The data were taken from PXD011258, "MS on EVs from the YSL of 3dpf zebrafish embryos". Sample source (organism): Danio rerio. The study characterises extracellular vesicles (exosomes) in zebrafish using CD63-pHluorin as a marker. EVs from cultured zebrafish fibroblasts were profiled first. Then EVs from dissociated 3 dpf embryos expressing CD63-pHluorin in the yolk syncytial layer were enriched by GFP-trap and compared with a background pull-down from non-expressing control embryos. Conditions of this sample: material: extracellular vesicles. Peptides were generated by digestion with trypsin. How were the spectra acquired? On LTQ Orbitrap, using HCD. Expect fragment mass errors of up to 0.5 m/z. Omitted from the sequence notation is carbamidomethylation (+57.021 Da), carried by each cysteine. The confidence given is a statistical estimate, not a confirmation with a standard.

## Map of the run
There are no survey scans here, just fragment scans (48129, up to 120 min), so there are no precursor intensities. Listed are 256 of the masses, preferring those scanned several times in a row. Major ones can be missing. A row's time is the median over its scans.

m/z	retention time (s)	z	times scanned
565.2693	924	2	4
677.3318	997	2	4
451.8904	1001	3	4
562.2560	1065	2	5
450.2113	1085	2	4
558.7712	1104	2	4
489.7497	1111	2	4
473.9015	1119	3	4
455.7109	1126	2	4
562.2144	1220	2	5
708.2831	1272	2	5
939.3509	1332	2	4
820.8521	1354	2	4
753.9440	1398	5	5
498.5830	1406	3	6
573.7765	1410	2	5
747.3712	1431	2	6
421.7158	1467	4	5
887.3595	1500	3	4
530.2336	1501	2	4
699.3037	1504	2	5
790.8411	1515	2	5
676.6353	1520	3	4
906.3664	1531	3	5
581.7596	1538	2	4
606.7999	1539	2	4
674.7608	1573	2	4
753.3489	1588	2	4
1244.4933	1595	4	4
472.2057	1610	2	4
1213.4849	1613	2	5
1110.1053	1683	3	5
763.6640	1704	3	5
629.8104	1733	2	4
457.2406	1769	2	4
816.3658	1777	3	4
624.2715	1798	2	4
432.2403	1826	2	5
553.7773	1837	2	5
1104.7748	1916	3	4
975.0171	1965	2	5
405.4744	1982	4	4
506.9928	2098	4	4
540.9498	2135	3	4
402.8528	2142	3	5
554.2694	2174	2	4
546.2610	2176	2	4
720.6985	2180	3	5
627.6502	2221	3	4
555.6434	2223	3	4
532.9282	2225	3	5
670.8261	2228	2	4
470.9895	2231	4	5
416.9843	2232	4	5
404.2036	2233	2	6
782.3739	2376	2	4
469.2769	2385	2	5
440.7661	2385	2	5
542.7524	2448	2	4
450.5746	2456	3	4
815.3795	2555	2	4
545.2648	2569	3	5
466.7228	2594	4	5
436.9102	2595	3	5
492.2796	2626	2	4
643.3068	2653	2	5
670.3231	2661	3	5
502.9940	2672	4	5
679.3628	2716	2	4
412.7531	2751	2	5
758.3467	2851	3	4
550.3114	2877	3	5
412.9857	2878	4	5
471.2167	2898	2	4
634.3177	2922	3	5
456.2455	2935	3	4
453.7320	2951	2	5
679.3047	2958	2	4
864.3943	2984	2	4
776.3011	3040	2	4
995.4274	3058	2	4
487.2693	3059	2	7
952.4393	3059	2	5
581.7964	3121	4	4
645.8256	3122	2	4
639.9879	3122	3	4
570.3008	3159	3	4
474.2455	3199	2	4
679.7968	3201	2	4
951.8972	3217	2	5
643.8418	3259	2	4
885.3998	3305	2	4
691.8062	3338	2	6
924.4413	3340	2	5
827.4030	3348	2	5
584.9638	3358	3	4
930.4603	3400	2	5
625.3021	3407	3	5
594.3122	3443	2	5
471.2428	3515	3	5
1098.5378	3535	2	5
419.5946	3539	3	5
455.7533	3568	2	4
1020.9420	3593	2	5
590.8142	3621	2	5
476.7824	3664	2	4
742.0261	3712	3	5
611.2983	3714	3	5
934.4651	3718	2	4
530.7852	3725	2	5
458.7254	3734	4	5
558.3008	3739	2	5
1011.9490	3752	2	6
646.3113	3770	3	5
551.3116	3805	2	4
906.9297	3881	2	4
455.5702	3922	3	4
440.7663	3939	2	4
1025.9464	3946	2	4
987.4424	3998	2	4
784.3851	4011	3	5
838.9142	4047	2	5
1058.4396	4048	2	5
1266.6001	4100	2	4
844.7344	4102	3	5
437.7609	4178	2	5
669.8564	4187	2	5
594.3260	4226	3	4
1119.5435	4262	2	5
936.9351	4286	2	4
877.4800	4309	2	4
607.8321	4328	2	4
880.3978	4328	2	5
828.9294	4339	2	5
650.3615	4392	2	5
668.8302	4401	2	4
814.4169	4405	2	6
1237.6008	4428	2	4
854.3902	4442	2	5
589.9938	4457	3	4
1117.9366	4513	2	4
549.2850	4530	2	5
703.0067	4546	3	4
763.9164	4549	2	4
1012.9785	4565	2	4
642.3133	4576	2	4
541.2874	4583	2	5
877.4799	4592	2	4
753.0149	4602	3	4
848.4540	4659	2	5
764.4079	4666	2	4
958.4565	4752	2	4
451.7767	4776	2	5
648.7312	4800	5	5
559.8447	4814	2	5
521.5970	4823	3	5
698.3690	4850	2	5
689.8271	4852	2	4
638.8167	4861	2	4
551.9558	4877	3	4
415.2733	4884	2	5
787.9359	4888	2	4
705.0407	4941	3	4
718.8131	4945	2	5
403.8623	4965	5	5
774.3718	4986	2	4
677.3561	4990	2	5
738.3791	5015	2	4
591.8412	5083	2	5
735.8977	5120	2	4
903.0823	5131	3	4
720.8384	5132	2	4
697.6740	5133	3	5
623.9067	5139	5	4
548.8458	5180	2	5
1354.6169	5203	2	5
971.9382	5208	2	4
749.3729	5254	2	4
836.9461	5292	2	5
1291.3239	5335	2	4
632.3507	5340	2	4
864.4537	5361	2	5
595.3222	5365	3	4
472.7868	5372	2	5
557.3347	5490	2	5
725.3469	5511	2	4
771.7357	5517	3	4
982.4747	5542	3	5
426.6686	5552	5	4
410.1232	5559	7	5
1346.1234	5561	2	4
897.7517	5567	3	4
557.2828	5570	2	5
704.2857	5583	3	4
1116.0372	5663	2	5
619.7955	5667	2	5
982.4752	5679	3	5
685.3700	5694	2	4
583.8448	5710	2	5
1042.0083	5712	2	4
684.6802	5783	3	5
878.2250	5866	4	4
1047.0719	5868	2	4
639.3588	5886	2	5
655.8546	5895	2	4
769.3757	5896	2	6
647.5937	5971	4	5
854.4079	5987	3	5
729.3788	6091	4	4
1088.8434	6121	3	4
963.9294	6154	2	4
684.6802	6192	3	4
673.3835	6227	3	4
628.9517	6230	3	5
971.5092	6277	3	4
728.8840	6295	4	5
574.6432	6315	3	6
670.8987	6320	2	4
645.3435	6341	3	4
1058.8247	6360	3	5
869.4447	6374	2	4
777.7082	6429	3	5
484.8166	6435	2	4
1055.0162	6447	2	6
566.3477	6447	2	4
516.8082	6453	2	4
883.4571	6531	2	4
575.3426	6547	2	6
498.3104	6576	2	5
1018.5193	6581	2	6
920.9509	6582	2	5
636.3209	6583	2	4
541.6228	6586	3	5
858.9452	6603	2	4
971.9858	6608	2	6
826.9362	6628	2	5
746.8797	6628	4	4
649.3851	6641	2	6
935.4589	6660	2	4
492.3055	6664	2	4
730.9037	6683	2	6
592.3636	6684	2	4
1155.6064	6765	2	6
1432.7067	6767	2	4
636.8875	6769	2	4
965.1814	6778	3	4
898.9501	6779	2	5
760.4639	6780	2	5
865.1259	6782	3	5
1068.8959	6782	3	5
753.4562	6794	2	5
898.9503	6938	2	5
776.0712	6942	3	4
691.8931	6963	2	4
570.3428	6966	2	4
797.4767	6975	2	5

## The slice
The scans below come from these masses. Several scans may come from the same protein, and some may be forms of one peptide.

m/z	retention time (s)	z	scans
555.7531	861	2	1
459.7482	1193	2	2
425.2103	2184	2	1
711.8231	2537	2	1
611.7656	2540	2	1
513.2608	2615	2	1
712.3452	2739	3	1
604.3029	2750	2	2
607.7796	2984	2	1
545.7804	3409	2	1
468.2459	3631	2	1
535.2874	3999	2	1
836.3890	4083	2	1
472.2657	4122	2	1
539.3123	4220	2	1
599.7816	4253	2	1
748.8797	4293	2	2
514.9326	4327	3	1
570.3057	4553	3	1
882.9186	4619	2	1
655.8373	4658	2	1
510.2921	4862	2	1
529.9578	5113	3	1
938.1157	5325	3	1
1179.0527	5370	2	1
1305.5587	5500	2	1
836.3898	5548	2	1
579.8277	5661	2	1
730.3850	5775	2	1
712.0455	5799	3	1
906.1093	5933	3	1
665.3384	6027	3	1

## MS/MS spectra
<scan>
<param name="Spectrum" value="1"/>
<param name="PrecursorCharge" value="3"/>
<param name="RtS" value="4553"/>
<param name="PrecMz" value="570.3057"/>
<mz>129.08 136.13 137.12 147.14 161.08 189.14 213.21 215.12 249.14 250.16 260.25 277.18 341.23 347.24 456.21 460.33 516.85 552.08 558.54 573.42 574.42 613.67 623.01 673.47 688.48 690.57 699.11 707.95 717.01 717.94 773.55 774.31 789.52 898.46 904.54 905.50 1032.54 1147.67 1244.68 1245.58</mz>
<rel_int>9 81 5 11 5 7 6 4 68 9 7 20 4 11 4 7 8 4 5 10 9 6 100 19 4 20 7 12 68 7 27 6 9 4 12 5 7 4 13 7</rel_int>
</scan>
Sequences that fit:
* YLSTPDKDTDLLSLK | 0.99
Fragment assignments: y1-H2O at 129.08, immonium Y at 136.13, y1 at 147.14, a2 at 249.14, y2 at 260.25, b2 at 277.18, y3 at 347.24, y4 at 460.33, y9^2 at 516.85, y5 at 573.42, y11^2 at 623.01, y6 at 688.48, y13-H2O^2 at 707.95, y13^2 at 717.01, y14^2 at 773.55, y7 at 789.52, y8 at 904.54, y8 iso1 at 905.50, y9 at 1032.54, y10 at 1147.67, y11 at 1244.68, y11 iso1 at 1245.58

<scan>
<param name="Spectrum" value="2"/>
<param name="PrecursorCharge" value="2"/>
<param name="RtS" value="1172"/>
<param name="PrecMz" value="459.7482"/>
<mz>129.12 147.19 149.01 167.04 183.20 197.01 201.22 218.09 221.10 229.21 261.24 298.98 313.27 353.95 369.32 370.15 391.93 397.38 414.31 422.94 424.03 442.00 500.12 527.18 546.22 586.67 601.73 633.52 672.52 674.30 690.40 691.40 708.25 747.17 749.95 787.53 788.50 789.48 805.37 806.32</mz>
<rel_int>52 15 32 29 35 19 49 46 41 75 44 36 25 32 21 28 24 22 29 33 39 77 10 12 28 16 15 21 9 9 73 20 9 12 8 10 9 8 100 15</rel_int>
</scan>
Sequences that fit:
* LDGSATINK | 0.99
Fragment assignments: y1-H2O at 129.12, y1 at 147.19, a2 at 201.22, b2 at 229.21, y2 at 261.24, b6-H2O at 527.18, y5 at 546.22, y6 at 633.52, y7 at 690.40, y7 iso1 at 691.40, y8-H2O at 787.53, y8 at 805.37, y8 iso1 at 806.32

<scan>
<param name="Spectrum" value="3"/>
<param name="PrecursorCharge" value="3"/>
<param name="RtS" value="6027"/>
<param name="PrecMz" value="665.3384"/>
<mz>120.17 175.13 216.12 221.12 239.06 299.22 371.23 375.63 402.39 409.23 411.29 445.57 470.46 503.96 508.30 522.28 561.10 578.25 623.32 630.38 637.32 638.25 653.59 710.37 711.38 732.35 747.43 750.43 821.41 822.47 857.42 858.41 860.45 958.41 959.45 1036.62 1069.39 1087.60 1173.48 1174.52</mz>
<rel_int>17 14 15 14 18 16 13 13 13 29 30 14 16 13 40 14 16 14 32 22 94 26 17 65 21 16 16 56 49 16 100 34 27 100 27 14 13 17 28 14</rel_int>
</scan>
Sequences that fit:
* HTLGIDIASQTFSDVSFR | 0.99
Fragment assignments: y1 at 175.13, b2-H2O at 221.12, b2 at 239.06, b7^2 at 375.63, y3 or b4 at 409.23, b8^2 at 411.29, y4 at 508.30, b5 at 522.28, y10-H2O^2 at 578.25, y5 at 623.32, b6 at 637.32, b6 iso1 at 638.25, y6 at 710.37, y6 iso1 at 711.38, b7-H2O at 732.35, b7 at 750.43, b8 at 821.41, b8 iso1 at 822.47, y7 at 857.42, y7 iso1 at 858.41, y8 at 958.41, y8 iso1 at 959.45, b10 at 1036.62, y10 at 1173.48, y10 iso1 at 1174.52

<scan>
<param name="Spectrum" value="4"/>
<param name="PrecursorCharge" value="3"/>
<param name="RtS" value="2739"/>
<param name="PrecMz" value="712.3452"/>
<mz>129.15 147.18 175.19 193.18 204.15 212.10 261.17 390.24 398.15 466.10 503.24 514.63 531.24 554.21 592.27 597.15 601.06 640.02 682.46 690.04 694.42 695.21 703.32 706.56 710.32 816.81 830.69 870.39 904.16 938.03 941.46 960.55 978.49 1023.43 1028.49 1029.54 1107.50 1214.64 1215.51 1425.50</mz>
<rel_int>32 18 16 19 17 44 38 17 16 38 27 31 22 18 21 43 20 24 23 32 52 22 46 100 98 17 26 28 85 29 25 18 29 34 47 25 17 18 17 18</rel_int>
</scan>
Sequences that fit:
* ASAVHMLPNGESAETHIENK | 0.99
Fragment assignments: y1-H2O at 129.15, y1 at 147.18, b3-H2O at 212.10, y2 at 261.17, y3 at 390.24, b5 at 466.10, y4 at 503.24, y9^2 at 514.63, b11^2 at 554.21, b6 at 597.15, precursor-H2O^3 at 706.56, b7 at 710.32, b16^2 at 816.81, y7 at 870.39, y16^2 at 904.16, b18^2 at 938.03, y8 at 941.46, b10 at 978.49, y19-H2O^2 at 1023.43, y9 at 1028.49, y9 iso1 at 1029.54, b11 at 1107.50, y11 at 1214.64, y13 at 1425.50

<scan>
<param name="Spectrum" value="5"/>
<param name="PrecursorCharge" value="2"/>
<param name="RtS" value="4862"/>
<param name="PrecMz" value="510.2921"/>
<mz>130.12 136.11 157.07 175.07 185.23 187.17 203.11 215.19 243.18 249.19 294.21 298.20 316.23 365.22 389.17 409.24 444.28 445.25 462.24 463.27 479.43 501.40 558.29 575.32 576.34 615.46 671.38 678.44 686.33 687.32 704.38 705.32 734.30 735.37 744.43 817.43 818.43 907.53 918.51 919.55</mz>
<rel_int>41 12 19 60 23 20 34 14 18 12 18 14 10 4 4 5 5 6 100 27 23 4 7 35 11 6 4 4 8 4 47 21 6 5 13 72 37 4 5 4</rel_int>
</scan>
Sequences that fit:
* TTLEIPAFK | 0.99
Fragment assignments: a2 at 175.07, b2 at 203.11, y2 at 294.21, b3-H2O at 298.20, b3 at 316.23, y3 at 365.22, y7^2 at 409.24, y4-H2O at 444.28, y4 at 462.24, y4 iso1 at 463.27, precursor-H2O^2 at 501.40, y5 at 575.32, y5 iso1 at 576.34, y6-H2O at 686.33, y6 at 704.38, y6 iso1 at 705.32, y7 at 817.43, y7 iso1 at 818.43, y8 at 918.51, y8 iso1 at 919.55

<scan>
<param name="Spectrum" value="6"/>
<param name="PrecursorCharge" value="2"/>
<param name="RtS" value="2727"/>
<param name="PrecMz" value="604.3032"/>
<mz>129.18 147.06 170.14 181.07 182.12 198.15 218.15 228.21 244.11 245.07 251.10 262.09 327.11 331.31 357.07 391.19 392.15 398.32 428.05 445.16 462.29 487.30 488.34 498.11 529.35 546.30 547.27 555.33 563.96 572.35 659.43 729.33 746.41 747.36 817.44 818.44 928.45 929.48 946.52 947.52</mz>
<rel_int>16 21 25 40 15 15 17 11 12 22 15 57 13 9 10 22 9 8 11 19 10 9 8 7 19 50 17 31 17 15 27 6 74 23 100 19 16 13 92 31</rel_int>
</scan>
Sequences that fit:
* NM[Oxidation]EASLTNLAK | 0.99
Fragment assignments: y1-H2O at 129.18, y1 at 147.06, y2 at 218.15, b2-H2O at 244.11, b2-NH3 at 245.07, b2 at 262.09, y3 at 331.31, b3 at 391.19, b4-NH3 or y4 at 445.16, b4 at 462.29, y5 at 546.30, y6 at 659.43, y7-NH3 at 729.33, y7 at 746.41, y7 iso1 at 747.36, y8 at 817.44, y8 iso1 at 818.44, y9 at 946.52, y9 iso1 at 947.52

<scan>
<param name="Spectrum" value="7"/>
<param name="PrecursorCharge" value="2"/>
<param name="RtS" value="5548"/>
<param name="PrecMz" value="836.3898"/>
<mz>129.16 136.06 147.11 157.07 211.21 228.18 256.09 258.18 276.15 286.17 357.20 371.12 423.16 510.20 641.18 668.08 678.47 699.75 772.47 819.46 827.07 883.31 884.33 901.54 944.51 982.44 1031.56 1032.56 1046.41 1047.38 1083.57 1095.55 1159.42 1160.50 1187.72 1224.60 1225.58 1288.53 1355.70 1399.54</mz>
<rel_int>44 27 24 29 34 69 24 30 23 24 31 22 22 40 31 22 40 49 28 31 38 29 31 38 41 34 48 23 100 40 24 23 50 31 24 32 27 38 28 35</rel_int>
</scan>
Sequences that fit:
* GVVQELYNQMSM[Oxidation]EK | 0.98
Fragment assignments: a2 or y1-H2O at 129.16, immonium Y at 136.06, y1 at 147.11, b2 at 157.07, a3 at 228.18, b3 at 256.09, y2-H2O at 258.18, y2 at 276.15, y3 at 423.16, y4 at 510.20, y5 at 641.18, b7-NH3 at 772.47, precursor-H2O^2 at 827.07, y7 at 883.31, b9 at 1031.56, b9 iso1 at 1032.56, y8 at 1046.41, y8 iso1 at 1047.38, y9 at 1159.42, y9 iso1 at 1160.50, y10 at 1288.53

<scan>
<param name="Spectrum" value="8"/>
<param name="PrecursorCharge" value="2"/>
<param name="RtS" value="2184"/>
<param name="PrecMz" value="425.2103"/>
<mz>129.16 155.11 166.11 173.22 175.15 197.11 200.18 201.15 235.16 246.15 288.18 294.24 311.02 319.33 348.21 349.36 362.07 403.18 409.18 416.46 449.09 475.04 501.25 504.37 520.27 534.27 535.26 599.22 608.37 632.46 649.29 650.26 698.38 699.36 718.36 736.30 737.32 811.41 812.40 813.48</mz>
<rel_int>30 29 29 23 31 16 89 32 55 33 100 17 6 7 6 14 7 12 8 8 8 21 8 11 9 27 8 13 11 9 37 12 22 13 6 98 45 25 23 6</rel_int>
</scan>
Sequences that fit:
* ISDMDIR | 0.99
Fragment assignments: a2 at 173.22, y1 at 175.15, y2 or a3 at 288.18, y3 at 403.18, precursor-H2O^2 at 416.46, y4 at 534.27, y4 iso1 at 535.26, y5 at 649.29, y5 iso1 at 650.26, y6-H2O at 718.36, y6 at 736.30, y6 iso1 at 737.32

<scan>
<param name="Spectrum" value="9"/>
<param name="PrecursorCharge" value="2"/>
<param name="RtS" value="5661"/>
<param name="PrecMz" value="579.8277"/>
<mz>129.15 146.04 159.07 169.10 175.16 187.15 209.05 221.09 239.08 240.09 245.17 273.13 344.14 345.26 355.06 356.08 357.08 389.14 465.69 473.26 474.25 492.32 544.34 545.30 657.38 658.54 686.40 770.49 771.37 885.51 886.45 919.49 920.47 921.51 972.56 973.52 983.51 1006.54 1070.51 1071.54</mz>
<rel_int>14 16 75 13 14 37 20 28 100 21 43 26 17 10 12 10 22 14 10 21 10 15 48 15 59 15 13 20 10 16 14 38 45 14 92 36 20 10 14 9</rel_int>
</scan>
Sequences that fit:
* SVSDILAQIGR | 0.99
Fragment assignments: a2 at 159.07, b2-H2O at 169.10, y1 at 175.16, b2 at 187.15, y5^2 at 273.13, y3 at 345.26, b4 at 389.14, y4 at 473.26, y5 at 544.34, y5 iso1 at 545.30, y6 at 657.38, y6 iso1 at 658.54, b7 at 686.40, y7 at 770.49, y7 iso1 at 771.37, y8 at 885.51, y9 at 972.56, y9 iso1 at 973.52

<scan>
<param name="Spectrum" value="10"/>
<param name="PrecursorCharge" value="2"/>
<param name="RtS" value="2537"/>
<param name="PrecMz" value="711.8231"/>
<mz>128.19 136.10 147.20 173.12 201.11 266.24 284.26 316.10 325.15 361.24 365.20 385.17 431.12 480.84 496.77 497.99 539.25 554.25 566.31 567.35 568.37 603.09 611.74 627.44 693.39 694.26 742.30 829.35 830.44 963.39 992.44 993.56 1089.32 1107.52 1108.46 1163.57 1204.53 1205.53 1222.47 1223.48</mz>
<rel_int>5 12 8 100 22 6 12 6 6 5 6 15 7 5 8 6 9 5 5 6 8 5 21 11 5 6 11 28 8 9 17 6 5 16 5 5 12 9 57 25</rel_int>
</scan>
Sequences that fit:
* SIDDYSDEITHK | 0.99
Fragment assignments: immonium Y at 136.10, y1 at 147.20, a2 at 173.12, b2 at 201.11, y2-H2O at 266.24, y2 at 284.26, b3 at 316.10, y3 at 385.17, b4 at 431.12, y8^2 at 496.77, y9^2 at 554.25, a5 at 566.31, y10^2 at 611.74, y5 at 627.44, y6 at 742.30, y7 at 829.35, y7 iso1 at 830.44, y8 at 992.44, y8 iso1 at 993.56, y9-H2O at 1089.32, y9 at 1107.52, y9 iso1 at 1108.46, y10-H2O at 1204.53, y10-H2O iso1 at 1205.53, y10 at 1222.47, y10 iso1 at 1223.48

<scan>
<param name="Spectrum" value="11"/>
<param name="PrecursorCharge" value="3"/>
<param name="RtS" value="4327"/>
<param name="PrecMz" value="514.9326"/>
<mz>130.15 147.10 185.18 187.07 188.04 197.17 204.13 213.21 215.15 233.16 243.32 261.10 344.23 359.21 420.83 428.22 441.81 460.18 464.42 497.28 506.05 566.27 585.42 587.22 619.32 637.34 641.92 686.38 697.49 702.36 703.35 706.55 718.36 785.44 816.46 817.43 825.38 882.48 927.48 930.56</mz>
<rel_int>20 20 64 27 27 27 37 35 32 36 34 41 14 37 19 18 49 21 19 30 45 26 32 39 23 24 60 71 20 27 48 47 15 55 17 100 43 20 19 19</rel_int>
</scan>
Sequences that fit:
* MEIEISHSADLIGK | 0.99
Fragment assignments: y1-NH3 at 130.15, y1 at 147.10, y2-NH3 at 187.07, y2 at 204.13, a2 at 233.16, b2 at 261.10, b7^2 or y8^2 at 420.83, y9^2 or b8^2 at 464.42, y11^2 at 585.42, y12^2 at 641.92, y13-H2O^2 at 697.49, b6 or y7 at 703.35, y13^2 at 706.55, y9 or b8 at 927.48

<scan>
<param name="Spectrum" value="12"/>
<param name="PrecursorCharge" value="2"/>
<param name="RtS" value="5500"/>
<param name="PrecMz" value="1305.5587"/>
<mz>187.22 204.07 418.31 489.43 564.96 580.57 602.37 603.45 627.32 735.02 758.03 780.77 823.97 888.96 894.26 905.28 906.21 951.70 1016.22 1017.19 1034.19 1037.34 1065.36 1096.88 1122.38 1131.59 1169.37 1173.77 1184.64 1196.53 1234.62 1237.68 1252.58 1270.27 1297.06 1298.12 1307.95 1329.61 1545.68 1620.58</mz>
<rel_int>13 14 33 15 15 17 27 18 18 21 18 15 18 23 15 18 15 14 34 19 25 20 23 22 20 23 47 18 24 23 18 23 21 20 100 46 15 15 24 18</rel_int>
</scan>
Sequences that fit:
* YGEDDSFNHGCEFTYADLAGTIK | 0.90
Fragment assignments: b2-NH3 at 204.07, y4 at 418.31, y5 at 489.43, y6 at 602.37, y18^2 at 1016.22, a9 at 1037.34, b9 at 1065.36, b19^2 at 1096.88, b10 at 1122.38, y14 at 1545.68

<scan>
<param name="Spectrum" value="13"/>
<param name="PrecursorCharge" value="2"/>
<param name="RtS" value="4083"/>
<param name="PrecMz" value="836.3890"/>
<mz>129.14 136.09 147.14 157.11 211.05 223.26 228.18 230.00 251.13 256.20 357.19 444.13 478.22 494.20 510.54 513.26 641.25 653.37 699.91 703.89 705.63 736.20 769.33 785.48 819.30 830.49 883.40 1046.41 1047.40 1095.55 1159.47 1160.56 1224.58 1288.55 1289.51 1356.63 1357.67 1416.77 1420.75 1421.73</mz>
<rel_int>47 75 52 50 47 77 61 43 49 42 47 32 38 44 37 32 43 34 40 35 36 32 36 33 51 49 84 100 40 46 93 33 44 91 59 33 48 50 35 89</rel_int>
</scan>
The same precursor as scan 7, but 24 min earlier. A modification may sit on another residue here, which would move the fragments between the two sites. The peaks in common include scan 7's b2, b3, y1, y5, y7, y8, y9 and y10.
Sequences that fit:
* GVVQELYNQM[Oxidation]SMEK | 0.60
* GVVQELYNQMSM[Oxidation]EK | 0.35
Fragment assignments under the best match: a2 at 129.14, immonium Y at 136.09, y1 at 147.14, b2 at 157.11, a3 at 228.18, b3 at 256.20, y4 at 494.20, b5 at 513.26, y5 at 641.25, y6 at 769.33, y7 at 883.40, y8 at 1046.41, y8 iso1 at 1047.40, y9 at 1159.47, y9 iso1 at 1160.56, y10 at 1288.55, y10 iso1 at 1289.51, y11 at 1416.77

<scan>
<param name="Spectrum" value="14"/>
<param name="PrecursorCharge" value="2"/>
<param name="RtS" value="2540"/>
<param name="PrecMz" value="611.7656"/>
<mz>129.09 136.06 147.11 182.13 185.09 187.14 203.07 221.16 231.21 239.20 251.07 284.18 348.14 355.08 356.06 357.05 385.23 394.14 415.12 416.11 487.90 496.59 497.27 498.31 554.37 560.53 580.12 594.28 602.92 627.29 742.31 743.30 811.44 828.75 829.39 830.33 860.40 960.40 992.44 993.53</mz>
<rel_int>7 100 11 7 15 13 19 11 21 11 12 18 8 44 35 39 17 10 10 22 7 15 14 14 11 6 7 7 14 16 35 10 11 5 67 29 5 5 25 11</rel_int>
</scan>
Relative to scan 10, this peptide measures about 200.12 Da lighter. Shared peaks include scan 10's y1, y2, y3, y5, y6, y7, y8 and y9^2. Moved by the same mass: scan 10's b4 to 231.21 (b2 here).
Sequences that fit:
* DDYSDEITHK | 0.99
Fragment assignments: y1-H2O at 129.09, immonium Y at 136.06, y1 at 147.11, a2 at 203.07, b2 at 231.21, y2 at 284.18, y3 at 385.23, b3 at 394.14, y7^2 at 415.12, y8-H2O^2 at 487.90, y4 at 498.31, y9^2 at 554.37, precursor-H2O^2 at 602.92, y5 at 627.29, y6 at 742.31, y6 iso1 at 743.30, y7-H2O at 811.44, y7 at 829.39, y7 iso1 at 830.33, y8 at 992.44, y8 iso1 at 993.53

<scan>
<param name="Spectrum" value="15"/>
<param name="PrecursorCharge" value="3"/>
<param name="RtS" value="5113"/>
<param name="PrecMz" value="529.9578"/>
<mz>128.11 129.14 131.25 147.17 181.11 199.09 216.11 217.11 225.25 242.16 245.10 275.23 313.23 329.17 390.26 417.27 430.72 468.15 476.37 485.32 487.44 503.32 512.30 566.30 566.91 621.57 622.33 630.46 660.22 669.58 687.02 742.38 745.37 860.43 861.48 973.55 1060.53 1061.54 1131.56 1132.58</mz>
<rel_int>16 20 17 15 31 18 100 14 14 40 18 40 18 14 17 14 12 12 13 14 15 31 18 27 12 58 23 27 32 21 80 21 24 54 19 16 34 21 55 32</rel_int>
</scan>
Sequences that fit:
* SQLQASIDEILDKK | 0.99
Fragment assignments: y1 at 147.17, b2-NH3 at 199.09, b2 at 216.11, y2 at 275.23, b3 at 329.17, y3 at 390.26, y7^2 at 430.72, y4-H2O at 485.32, y8^2 at 487.44, y4 at 503.32, y10^2 at 566.30, y11^2 at 630.46, y12^2 at 687.02, y13-NH3^2 or y13-H2O^2 at 742.38, y6 at 745.37, y7 at 860.43, y7 iso1 at 861.48, y8 at 973.55, y9 at 1060.53, y9 iso1 at 1061.54, y10 at 1131.56, y10 iso1 at 1132.58

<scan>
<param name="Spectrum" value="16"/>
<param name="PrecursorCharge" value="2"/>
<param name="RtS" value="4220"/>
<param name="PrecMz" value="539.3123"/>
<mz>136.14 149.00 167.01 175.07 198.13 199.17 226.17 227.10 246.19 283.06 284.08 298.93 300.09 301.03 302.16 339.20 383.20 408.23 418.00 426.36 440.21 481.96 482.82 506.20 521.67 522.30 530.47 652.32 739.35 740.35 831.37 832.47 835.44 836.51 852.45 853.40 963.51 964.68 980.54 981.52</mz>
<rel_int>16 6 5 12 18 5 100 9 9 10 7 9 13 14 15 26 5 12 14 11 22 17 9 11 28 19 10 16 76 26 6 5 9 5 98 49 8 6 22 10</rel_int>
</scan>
Sequences that fit:
* PQLSIVGHAR | 0.99
Fragment assignments: y1 at 175.07, a2 at 198.13, b2 at 226.17, y2 at 246.19, b3 at 339.20, y3 at 383.20, b4-H2O at 408.23, b4 at 426.36, y4 at 440.21, b5-NH3 or y5-NH3 at 522.30, precursor-H2O^2 at 530.47, y6 at 652.32, y7 at 739.35, y7 iso1 at 740.35, b8 at 832.47, y8-NH3 at 835.44, y8-NH3 iso1 at 836.51, y8 at 852.45, y8 iso1 at 853.40, y9-NH3 at 963.51, y9-NH3 iso1 at 964.68, y9 at 980.54, y9 iso1 at 981.52

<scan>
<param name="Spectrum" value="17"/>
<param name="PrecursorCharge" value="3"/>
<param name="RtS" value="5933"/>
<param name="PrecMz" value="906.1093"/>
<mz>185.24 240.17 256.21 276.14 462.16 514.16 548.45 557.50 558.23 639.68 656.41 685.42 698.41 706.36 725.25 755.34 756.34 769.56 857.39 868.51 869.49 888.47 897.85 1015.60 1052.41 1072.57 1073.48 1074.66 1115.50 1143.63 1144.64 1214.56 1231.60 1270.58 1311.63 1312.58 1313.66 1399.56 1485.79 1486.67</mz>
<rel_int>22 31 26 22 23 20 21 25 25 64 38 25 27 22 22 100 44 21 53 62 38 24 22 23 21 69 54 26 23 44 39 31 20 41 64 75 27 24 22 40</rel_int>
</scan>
Sequences that fit:
* YASHNNGITSSVSSPAAGFIGFQFTR | 0.90
Fragment assignments: y2 at 276.14, y12^2 at 656.41, y5 at 698.41, y6 at 755.34, y6 iso1 at 756.34, b8 at 857.39, y7 at 868.51, y7 iso1 at 869.49, y8 or y20^2 at 1015.60, y9 at 1072.57, y9 iso1 at 1073.48, b11-NH3 at 1115.50, y10 at 1143.63, y10 iso1 at 1144.64, y11 at 1214.56, b12 at 1231.60, y12 at 1311.63, y14 at 1485.79

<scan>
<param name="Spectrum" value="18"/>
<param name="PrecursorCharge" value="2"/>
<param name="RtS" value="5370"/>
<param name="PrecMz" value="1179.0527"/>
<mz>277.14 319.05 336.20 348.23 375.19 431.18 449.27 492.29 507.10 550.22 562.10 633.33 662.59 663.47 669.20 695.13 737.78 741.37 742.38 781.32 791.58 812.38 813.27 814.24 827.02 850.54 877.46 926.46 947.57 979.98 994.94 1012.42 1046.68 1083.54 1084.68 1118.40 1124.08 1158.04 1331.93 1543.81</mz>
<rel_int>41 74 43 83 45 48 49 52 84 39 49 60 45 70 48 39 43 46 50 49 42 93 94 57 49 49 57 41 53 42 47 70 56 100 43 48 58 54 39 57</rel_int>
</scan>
Sequences that fit:
* IYATMAYTSSNAASIASFSTN[Deamidated]GK | 0.85
Fragment assignments: b2 at 277.14, y3 at 319.05, b3 at 348.23, b4-H2O at 431.18, b4 at 449.27, y5 at 507.10, b6-H2O at 633.33, y7 at 741.37, y8 at 812.38, y10 at 1012.42, y11 at 1083.54, y11 iso1 at 1084.68, y16 at 1543.81

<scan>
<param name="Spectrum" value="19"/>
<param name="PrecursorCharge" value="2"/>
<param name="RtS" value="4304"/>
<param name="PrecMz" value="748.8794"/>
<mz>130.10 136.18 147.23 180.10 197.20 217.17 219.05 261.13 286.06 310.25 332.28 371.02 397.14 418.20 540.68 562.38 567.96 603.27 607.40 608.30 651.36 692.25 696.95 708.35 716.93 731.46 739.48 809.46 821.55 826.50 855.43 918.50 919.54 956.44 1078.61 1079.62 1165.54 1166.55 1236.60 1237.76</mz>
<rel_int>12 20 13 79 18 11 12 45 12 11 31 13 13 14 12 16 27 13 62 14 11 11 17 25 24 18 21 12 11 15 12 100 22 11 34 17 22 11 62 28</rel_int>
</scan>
Sequences that fit:
* IM[Oxidation]ASCPLTPLSYK | 0.99
Fragment assignments: y1-NH3 at 130.10, immonium Y at 136.18, y1 at 147.23, b2 at 261.13, y2 at 310.25, b3 at 332.28, y3 at 397.14, y5 at 607.40, y5 iso1 at 608.30, y12^2 at 692.25, y6 at 708.35, y7 at 821.55, y8 at 918.50, y8 iso1 at 919.54, y9 at 1078.61, y9 iso1 at 1079.62, y10 at 1165.54, y10 iso1 at 1166.55, y11 at 1236.60, y11 iso1 at 1237.76

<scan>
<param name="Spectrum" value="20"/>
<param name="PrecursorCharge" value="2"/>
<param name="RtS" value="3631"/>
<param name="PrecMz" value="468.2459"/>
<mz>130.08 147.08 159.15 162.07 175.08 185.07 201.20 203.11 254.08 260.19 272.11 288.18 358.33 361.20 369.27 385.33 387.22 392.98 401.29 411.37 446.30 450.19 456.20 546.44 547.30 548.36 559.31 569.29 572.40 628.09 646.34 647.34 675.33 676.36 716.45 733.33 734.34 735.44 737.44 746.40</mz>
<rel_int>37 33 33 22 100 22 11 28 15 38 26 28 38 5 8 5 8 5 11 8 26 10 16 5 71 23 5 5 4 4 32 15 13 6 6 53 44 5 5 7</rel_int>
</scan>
Sequences that fit:
* DSSVTWLK | 0.99
Fragment assignments: y1-NH3 at 130.08, y1 at 147.08, immonium W at 159.15, a2 at 175.08, b2-H2O at 185.07, b2 at 203.11, y2 at 260.19, b3-H2O at 272.11, a4 at 361.20, y3 at 446.30, y4 at 547.30, y4 iso1 at 548.36, y5 at 646.34, y5 iso1 at 647.34, y6-NH3 at 716.45, y6 at 733.33

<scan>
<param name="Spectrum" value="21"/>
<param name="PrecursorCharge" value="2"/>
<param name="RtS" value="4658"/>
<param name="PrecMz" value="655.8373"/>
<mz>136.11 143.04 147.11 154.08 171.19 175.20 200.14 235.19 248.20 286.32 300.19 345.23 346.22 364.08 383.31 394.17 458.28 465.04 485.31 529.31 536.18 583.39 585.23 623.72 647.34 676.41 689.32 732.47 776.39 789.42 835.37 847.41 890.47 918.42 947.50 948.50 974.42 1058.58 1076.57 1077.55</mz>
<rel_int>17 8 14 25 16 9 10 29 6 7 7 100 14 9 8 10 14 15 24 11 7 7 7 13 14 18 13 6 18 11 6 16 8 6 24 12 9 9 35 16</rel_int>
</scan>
Sequences that fit:
* SM[Oxidation]EGTLFAIPTK | 0.99
Fragment assignments: y1 at 147.11, b2 at 235.19, y2 at 248.20, y3 at 345.23, b3 at 364.08, y4 at 458.28, y5 at 529.31, y6 at 676.41, y7 at 789.42, b8-H2O at 835.37, y8 at 890.47, y9 at 947.50, y9 iso1 at 948.50, y10-H2O at 1058.58, y10 at 1076.57, y10 iso1 at 1077.55

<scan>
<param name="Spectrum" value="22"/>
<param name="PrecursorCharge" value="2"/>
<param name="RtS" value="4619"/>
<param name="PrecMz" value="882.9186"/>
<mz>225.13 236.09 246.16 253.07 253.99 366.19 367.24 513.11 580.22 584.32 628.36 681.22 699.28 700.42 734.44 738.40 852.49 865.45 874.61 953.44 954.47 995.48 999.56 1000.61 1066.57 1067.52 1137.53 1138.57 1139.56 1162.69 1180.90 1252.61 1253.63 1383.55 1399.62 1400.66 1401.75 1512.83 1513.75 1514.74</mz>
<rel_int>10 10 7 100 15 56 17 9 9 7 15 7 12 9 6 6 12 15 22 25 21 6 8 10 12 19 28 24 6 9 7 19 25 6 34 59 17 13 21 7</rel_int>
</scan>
Sequences that fit:
* DHIFDALTNSYNQAR | 0.99
Fragment assignments: a2 at 225.13, b2-NH3 at 236.09, y2 at 246.16, b2 at 253.07, b3 at 366.19, b3 iso1 at 367.24, b4 at 513.11, b5 at 628.36, b6-H2O at 681.22, b6 at 699.28, y6 at 738.40, y7 at 852.49, y8 at 953.44, a9 at 999.56, y9 at 1066.57, y10 at 1137.53, y10 iso1 at 1138.57, y11 at 1252.61, y12 at 1399.62, y13 at 1512.83

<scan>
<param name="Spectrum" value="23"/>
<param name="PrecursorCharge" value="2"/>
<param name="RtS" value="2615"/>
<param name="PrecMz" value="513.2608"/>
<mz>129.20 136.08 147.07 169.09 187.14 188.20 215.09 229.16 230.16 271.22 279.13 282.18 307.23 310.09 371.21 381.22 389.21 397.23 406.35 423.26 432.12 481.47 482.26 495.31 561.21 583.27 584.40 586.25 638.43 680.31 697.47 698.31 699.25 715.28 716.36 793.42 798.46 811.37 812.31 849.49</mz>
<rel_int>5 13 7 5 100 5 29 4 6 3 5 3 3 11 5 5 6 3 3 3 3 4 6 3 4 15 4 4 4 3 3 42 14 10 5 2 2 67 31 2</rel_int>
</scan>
Sequences that fit:
* DVIDTTAYK | 0.99
Fragment assignments: immonium Y at 136.08, y1 at 147.07, a2 at 187.14, b2 at 215.09, y2 or b3-H2O at 310.09, y3 at 381.22, y7^2 at 406.35, y4 at 482.26, y5 at 583.27, y5 iso1 at 584.40, y6-H2O at 680.31, y6 at 698.31, y6 iso1 at 699.25, b7 at 716.36, y7-H2O at 793.42, y7 at 811.37, y7 iso1 at 812.31

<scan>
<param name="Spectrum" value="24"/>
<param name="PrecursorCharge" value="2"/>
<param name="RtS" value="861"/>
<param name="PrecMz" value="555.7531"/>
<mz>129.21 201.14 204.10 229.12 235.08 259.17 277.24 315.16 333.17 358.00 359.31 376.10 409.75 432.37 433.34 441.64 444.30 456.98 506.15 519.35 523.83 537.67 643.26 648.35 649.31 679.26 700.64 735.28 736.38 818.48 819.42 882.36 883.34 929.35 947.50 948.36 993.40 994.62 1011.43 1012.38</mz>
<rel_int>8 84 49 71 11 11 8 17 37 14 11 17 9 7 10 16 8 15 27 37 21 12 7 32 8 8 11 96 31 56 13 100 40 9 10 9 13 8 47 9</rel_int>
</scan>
Sequences that fit:
* VEM[Oxidation]SESVEGK | 0.99
Fragment assignments: y1-H2O at 129.21, a2 at 201.14, y2 at 204.10, b2 at 229.12, y3-H2O at 315.16, y3 at 333.17, b3-H2O at 358.00, y7-H2O^2 at 359.31, b3 at 376.10, y4 at 432.37, y8^2 at 441.64, y9^2 at 506.15, y5 at 519.35, y6 at 648.35, y6 iso1 at 649.31, b6 at 679.26, y7 at 735.28, y7 iso1 at 736.38, y8 at 882.36, y8 iso1 at 883.34, y9-H2O at 993.40, y9 at 1011.43, y9 iso1 at 1012.38

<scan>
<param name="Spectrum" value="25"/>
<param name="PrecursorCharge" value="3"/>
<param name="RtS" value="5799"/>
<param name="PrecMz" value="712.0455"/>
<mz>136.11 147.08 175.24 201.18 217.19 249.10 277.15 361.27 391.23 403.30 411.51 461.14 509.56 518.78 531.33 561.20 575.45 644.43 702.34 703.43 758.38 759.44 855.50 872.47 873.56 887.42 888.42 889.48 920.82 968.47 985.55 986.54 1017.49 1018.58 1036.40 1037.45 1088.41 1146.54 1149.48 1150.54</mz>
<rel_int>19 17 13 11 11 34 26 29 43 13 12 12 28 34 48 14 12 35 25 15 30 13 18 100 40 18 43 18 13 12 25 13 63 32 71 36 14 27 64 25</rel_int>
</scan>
Sequences that fit:
* VTTHM[Oxidation]YTADLINNIGITLK | 0.99
Fragment assignments: immonium Y at 136.11, y1 at 147.08, b2 at 201.18, y3 at 361.27, b8^2 at 461.14, b9^2 at 518.78, y5 at 531.33, b10^2 at 575.45, y6 at 644.43, y7 at 758.38, y7 iso1 at 759.44, y8-NH3 at 855.50, y8 at 872.47, y8 iso1 at 873.56, b16^2 at 887.42, y9 at 985.55, y9 iso1 at 986.54, b9 at 1036.40, b9 iso1 at 1037.45, b10 at 1149.48, b10 iso1 at 1150.54

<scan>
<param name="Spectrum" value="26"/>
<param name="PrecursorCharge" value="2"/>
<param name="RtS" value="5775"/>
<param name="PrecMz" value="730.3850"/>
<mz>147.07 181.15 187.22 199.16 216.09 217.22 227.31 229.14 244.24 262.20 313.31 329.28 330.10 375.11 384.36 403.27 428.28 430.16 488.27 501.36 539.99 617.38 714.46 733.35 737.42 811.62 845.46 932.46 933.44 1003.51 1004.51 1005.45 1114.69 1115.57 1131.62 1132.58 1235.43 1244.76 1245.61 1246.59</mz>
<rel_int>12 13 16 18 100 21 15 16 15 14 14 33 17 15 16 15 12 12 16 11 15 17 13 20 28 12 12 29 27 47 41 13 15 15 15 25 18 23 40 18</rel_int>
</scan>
Compared with scan 15, the neutral mass is about 128.10 Da lighter. Shared peaks include scan 15's b2, b3 and y1. Moved by the same mass: scan 15's y3 to 262.20 (y2 here), y4 to 375.11 (y3 here), y6 to 617.38 (y5 here), y8 to 845.46 (y7 here), y9 to 932.46 (y8 here).
Sequences that fit:
* SQLQASIDEILDK | 0.99
Fragment assignments: y1 at 147.07, b2-NH3 at 199.16, b2 at 216.09, y2 at 262.20, b3 at 329.28, y3 at 375.11, y4 at 488.27, y5 at 617.38, y7 at 845.46, y8 at 932.46, y9 at 1003.51, y10 at 1131.62, y11 at 1244.76

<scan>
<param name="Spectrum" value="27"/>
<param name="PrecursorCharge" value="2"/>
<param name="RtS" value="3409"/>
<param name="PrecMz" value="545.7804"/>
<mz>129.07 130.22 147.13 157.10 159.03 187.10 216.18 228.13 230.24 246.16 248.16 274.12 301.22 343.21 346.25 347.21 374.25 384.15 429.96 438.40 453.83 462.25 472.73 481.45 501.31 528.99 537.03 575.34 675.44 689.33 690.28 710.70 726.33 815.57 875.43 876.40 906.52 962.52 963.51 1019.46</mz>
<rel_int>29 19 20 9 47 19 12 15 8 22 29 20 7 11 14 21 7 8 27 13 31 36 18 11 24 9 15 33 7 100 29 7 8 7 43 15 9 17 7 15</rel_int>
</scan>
Sequences that fit:
* AGSWNIDVTK | 0.99
Fragment assignments: b2 at 129.07, y1 at 147.13, immonium W at 159.03, b3 at 216.18, y2-H2O at 230.24, y2 at 248.16, y3 at 347.21, a4 at 374.25, b4-H2O at 384.15, y7^2 at 438.40, y4 at 462.25, y9-H2O^2 at 501.31, precursor-H2O^2 at 537.03, y5 at 575.34, y6 at 689.33, y6 iso1 at 690.28, b7-H2O at 726.33, y7 at 875.43, y7 iso1 at 876.40, y8 at 962.52, y8 iso1 at 963.51, y9 at 1019.46

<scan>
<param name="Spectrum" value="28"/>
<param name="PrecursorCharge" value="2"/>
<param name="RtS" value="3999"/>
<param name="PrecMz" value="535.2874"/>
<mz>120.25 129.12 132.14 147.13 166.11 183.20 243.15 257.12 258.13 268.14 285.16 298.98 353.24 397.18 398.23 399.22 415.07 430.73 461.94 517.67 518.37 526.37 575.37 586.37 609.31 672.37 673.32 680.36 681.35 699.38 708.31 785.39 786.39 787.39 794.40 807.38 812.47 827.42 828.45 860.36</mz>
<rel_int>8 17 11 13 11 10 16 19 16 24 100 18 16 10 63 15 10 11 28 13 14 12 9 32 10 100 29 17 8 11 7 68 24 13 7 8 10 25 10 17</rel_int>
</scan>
Sequences that fit:
* FHLPGLEEK | 0.99
Fragment assignments: y1-H2O at 129.12, y1 at 147.13, a2 at 257.12, b2 at 285.16, b3 at 398.23, b3 iso1 at 399.22, y8^2 at 461.94, y4 at 518.37, precursor-H2O^2 at 526.37, y5 at 575.37, y6 at 672.37, y6 iso1 at 673.32, y7 at 785.39, y7 iso1 at 786.39, b7 at 794.40

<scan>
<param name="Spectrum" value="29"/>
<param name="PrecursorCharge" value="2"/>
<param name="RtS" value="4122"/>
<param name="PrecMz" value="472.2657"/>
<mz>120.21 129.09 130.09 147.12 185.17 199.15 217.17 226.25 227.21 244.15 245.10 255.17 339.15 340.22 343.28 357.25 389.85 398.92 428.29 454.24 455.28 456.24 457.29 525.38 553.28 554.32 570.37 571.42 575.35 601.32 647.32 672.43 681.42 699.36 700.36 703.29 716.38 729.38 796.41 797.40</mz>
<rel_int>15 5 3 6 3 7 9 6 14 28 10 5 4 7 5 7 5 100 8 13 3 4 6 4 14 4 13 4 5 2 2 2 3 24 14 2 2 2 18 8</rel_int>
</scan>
Sequences that fit:
* FPEINVPK | 0.99
Fragment assignments: y1-H2O at 129.09, y1 at 147.12, a2 at 217.17, y2-NH3 or b2-H2O at 227.21, y2 at 244.15, b2 at 245.10, y3 at 343.28, y7^2 at 398.92, y4 at 457.29, y5-NH3 at 553.28, y5-NH3 iso1 at 554.32, y5 at 570.37, y5 iso1 at 571.42, b5 at 601.32, a6 at 672.43, y6-H2O at 681.42, y6 at 699.36, b6 at 700.36, y7 at 796.41

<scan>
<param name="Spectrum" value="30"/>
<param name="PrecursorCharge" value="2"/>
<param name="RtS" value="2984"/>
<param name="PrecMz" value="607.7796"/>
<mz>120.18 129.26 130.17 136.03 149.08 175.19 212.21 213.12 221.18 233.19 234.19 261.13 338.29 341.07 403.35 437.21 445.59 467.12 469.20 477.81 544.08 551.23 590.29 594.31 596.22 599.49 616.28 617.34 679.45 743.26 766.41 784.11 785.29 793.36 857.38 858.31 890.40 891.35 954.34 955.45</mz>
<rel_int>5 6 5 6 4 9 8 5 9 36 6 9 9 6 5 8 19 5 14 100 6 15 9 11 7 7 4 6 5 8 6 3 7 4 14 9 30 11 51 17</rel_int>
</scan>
Sequences that fit:
* LFPNM[Oxidation]EEYR | 0.99
Fragment assignments: immonium F at 120.18, immonium Y at 136.03, y1 at 175.19, a2 at 233.19, b2 at 261.13, y2 at 338.29, y3 at 467.12, y7^2 at 477.81, y8^2 at 551.23, y4 at 596.22, y5 at 743.26, y6 at 857.38, y6 iso1 at 858.31, y7 at 954.34, y7 iso1 at 955.45

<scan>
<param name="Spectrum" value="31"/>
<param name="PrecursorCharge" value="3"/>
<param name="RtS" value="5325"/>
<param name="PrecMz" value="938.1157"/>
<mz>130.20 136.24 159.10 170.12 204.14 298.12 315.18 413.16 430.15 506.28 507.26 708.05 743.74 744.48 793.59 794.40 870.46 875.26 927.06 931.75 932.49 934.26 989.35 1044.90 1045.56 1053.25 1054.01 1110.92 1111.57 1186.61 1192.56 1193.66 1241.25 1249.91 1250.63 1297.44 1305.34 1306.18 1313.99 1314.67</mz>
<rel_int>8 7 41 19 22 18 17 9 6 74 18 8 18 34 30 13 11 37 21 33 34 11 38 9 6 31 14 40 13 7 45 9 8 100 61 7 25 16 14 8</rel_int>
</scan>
Sequences that fit:
* WQDYDQDLYVGATVVRPGQDPYAR | 0.90
Fragment assignments: immonium Y at 136.24, immonium W at 159.10, b2-NH3 at 298.12, b2 at 315.18, b3-NH3 at 413.16, b3 at 430.15, y4 at 506.28, y4 iso1 at 507.26, b5 at 708.05, y14^2 at 743.74, y15^2 at 793.59, y16^2 at 875.26, y17^2 at 931.75, precursor-H2O^3 at 932.49, b7-NH3 at 934.26, y18^2 at 989.35, y19^2 at 1053.25, y20^2 at 1110.92, y21^2 at 1192.56, y22^2 at 1249.91, y23^2 at 1313.99

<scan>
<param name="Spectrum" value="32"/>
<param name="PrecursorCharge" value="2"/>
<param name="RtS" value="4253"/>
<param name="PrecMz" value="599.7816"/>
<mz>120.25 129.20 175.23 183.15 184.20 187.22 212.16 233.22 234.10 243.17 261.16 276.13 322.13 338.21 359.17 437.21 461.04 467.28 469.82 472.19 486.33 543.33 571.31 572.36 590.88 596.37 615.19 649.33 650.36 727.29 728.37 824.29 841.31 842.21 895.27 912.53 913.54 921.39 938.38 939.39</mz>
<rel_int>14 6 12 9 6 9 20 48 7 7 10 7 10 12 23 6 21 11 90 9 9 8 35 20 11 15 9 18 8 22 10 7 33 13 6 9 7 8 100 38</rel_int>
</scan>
Compared with scan 30, this peptide measures about 16.00 Da lighter. The peaks in common include that scan's b2, y1, y2, y3 and y4. Moved by the same mass, divided by the ion's charge: that scan's y5 to 727.29, y6 to 841.31, y7 to 938.38, y7^2 to 469.82, y8^2 to 543.33.
Sequences that fit:
* LFPNMEEYR | 0.99
Fragment assignments: immonium F at 120.25, y1 at 175.23, a2 at 233.22, b2-H2O at 243.17, b2 at 261.16, y2 at 338.21, y3 at 467.28, y7^2 at 469.82, b4 at 472.19, y8^2 at 543.33, precursor-H2O^2 at 590.88, y4 at 596.37, y5 at 727.29, y5 iso1 at 728.37, y6-NH3 at 824.29, y6 at 841.31, y6 iso1 at 842.21, y7-NH3 at 921.39, y7 at 938.38, y7 iso1 at 939.39

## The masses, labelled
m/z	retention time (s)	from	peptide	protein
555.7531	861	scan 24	VEM[Oxidation]SESVEGK	apoba
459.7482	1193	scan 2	LDGSATINK	apoba
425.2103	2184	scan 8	ISDMDIR	apoba
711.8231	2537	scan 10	SIDDYSDEITHK	apoba
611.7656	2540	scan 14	DDYSDEITHK	apoba
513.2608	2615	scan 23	DVIDTTAYK	apoba
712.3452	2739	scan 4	ASAVHMLPNGESAETHIENK	apoba
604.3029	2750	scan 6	NM[Oxidation]EASLTNLAK	apoba
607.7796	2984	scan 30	LFPNM[Oxidation]EEYR	apoba
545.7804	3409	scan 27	AGSWNIDVTK	apoba
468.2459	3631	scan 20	DSSVTWLK	apoba
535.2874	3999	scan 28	FHLPGLEEK	apoba
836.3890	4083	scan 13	GVVQELYNQM[Oxidation]SMEK (site uncertain)	apoba
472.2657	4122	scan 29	FPEINVPK	apoba
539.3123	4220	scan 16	PQLSIVGHAR	apoba
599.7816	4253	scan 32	LFPNMEEYR	apoba
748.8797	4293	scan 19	IM[Oxidation]ASCPLTPLSYK	apoba
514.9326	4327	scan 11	MEIEISHSADLIGK	apoba
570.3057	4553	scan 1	YLSTPDKDTDLLSLK	apoba
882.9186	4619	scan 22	DHIFDALTNSYNQAR	apoba
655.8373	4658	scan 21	SM[Oxidation]EGTLFAIPTK	apoba
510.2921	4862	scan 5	TTLEIPAFK	apoba
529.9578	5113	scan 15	SQLQASIDEILDKK	apoba
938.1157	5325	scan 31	WQDYDQDLYVGATVVRPGQDPYAR	galnt2
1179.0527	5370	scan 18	IYATMAYTSSNAASIASFSTN[Deamidated]GK	apoba
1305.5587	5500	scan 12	YGEDDSFNHGCEFTYADLAGTIK	apoba
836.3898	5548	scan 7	GVVQELYNQMSM[Oxidation]EK	apoba
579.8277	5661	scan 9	SVSDILAQIGR	apoba
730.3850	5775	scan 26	SQLQASIDEILDK	apoba
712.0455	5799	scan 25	VTTHM[Oxidation]YTADLINNIGITLK	apoba
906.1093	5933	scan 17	YASHNNGITSSVSSPAAGFIGFQFTR	apoba
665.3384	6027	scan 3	HTLGIDIASQTFSDVSFR	apoba

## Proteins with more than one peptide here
- Scans 1, 2, 3, 4, 5, 6, 7, 8, 9, 10, 11, 12, 13, 14, 15, 16, 17, 18, 19, 20, 21, 22, 23, 24, 25, 26, 27, 28, 29, 30 and 32: 29 peptides of Apolipoprotein B-100 (apoba, A0A8N7T7N7). These scans cover residues 1082-1091, 1168-1190, 1358-1370, 1798-1820, 1916-1935, 2147-2157, 2193-2200, 2449-2457, 2474-2480, 2551-2559, 2648-2655, 2790-2808, 2872-2883, 2955-2968, 3153-3167, 3321-3329, 3360-3370, 3484-3493, 3504-3526, 3603-3612, 3657-3668, 3952-3995, 4009-4023, 4171-4179 and 4338-4351 of its 4416 residues.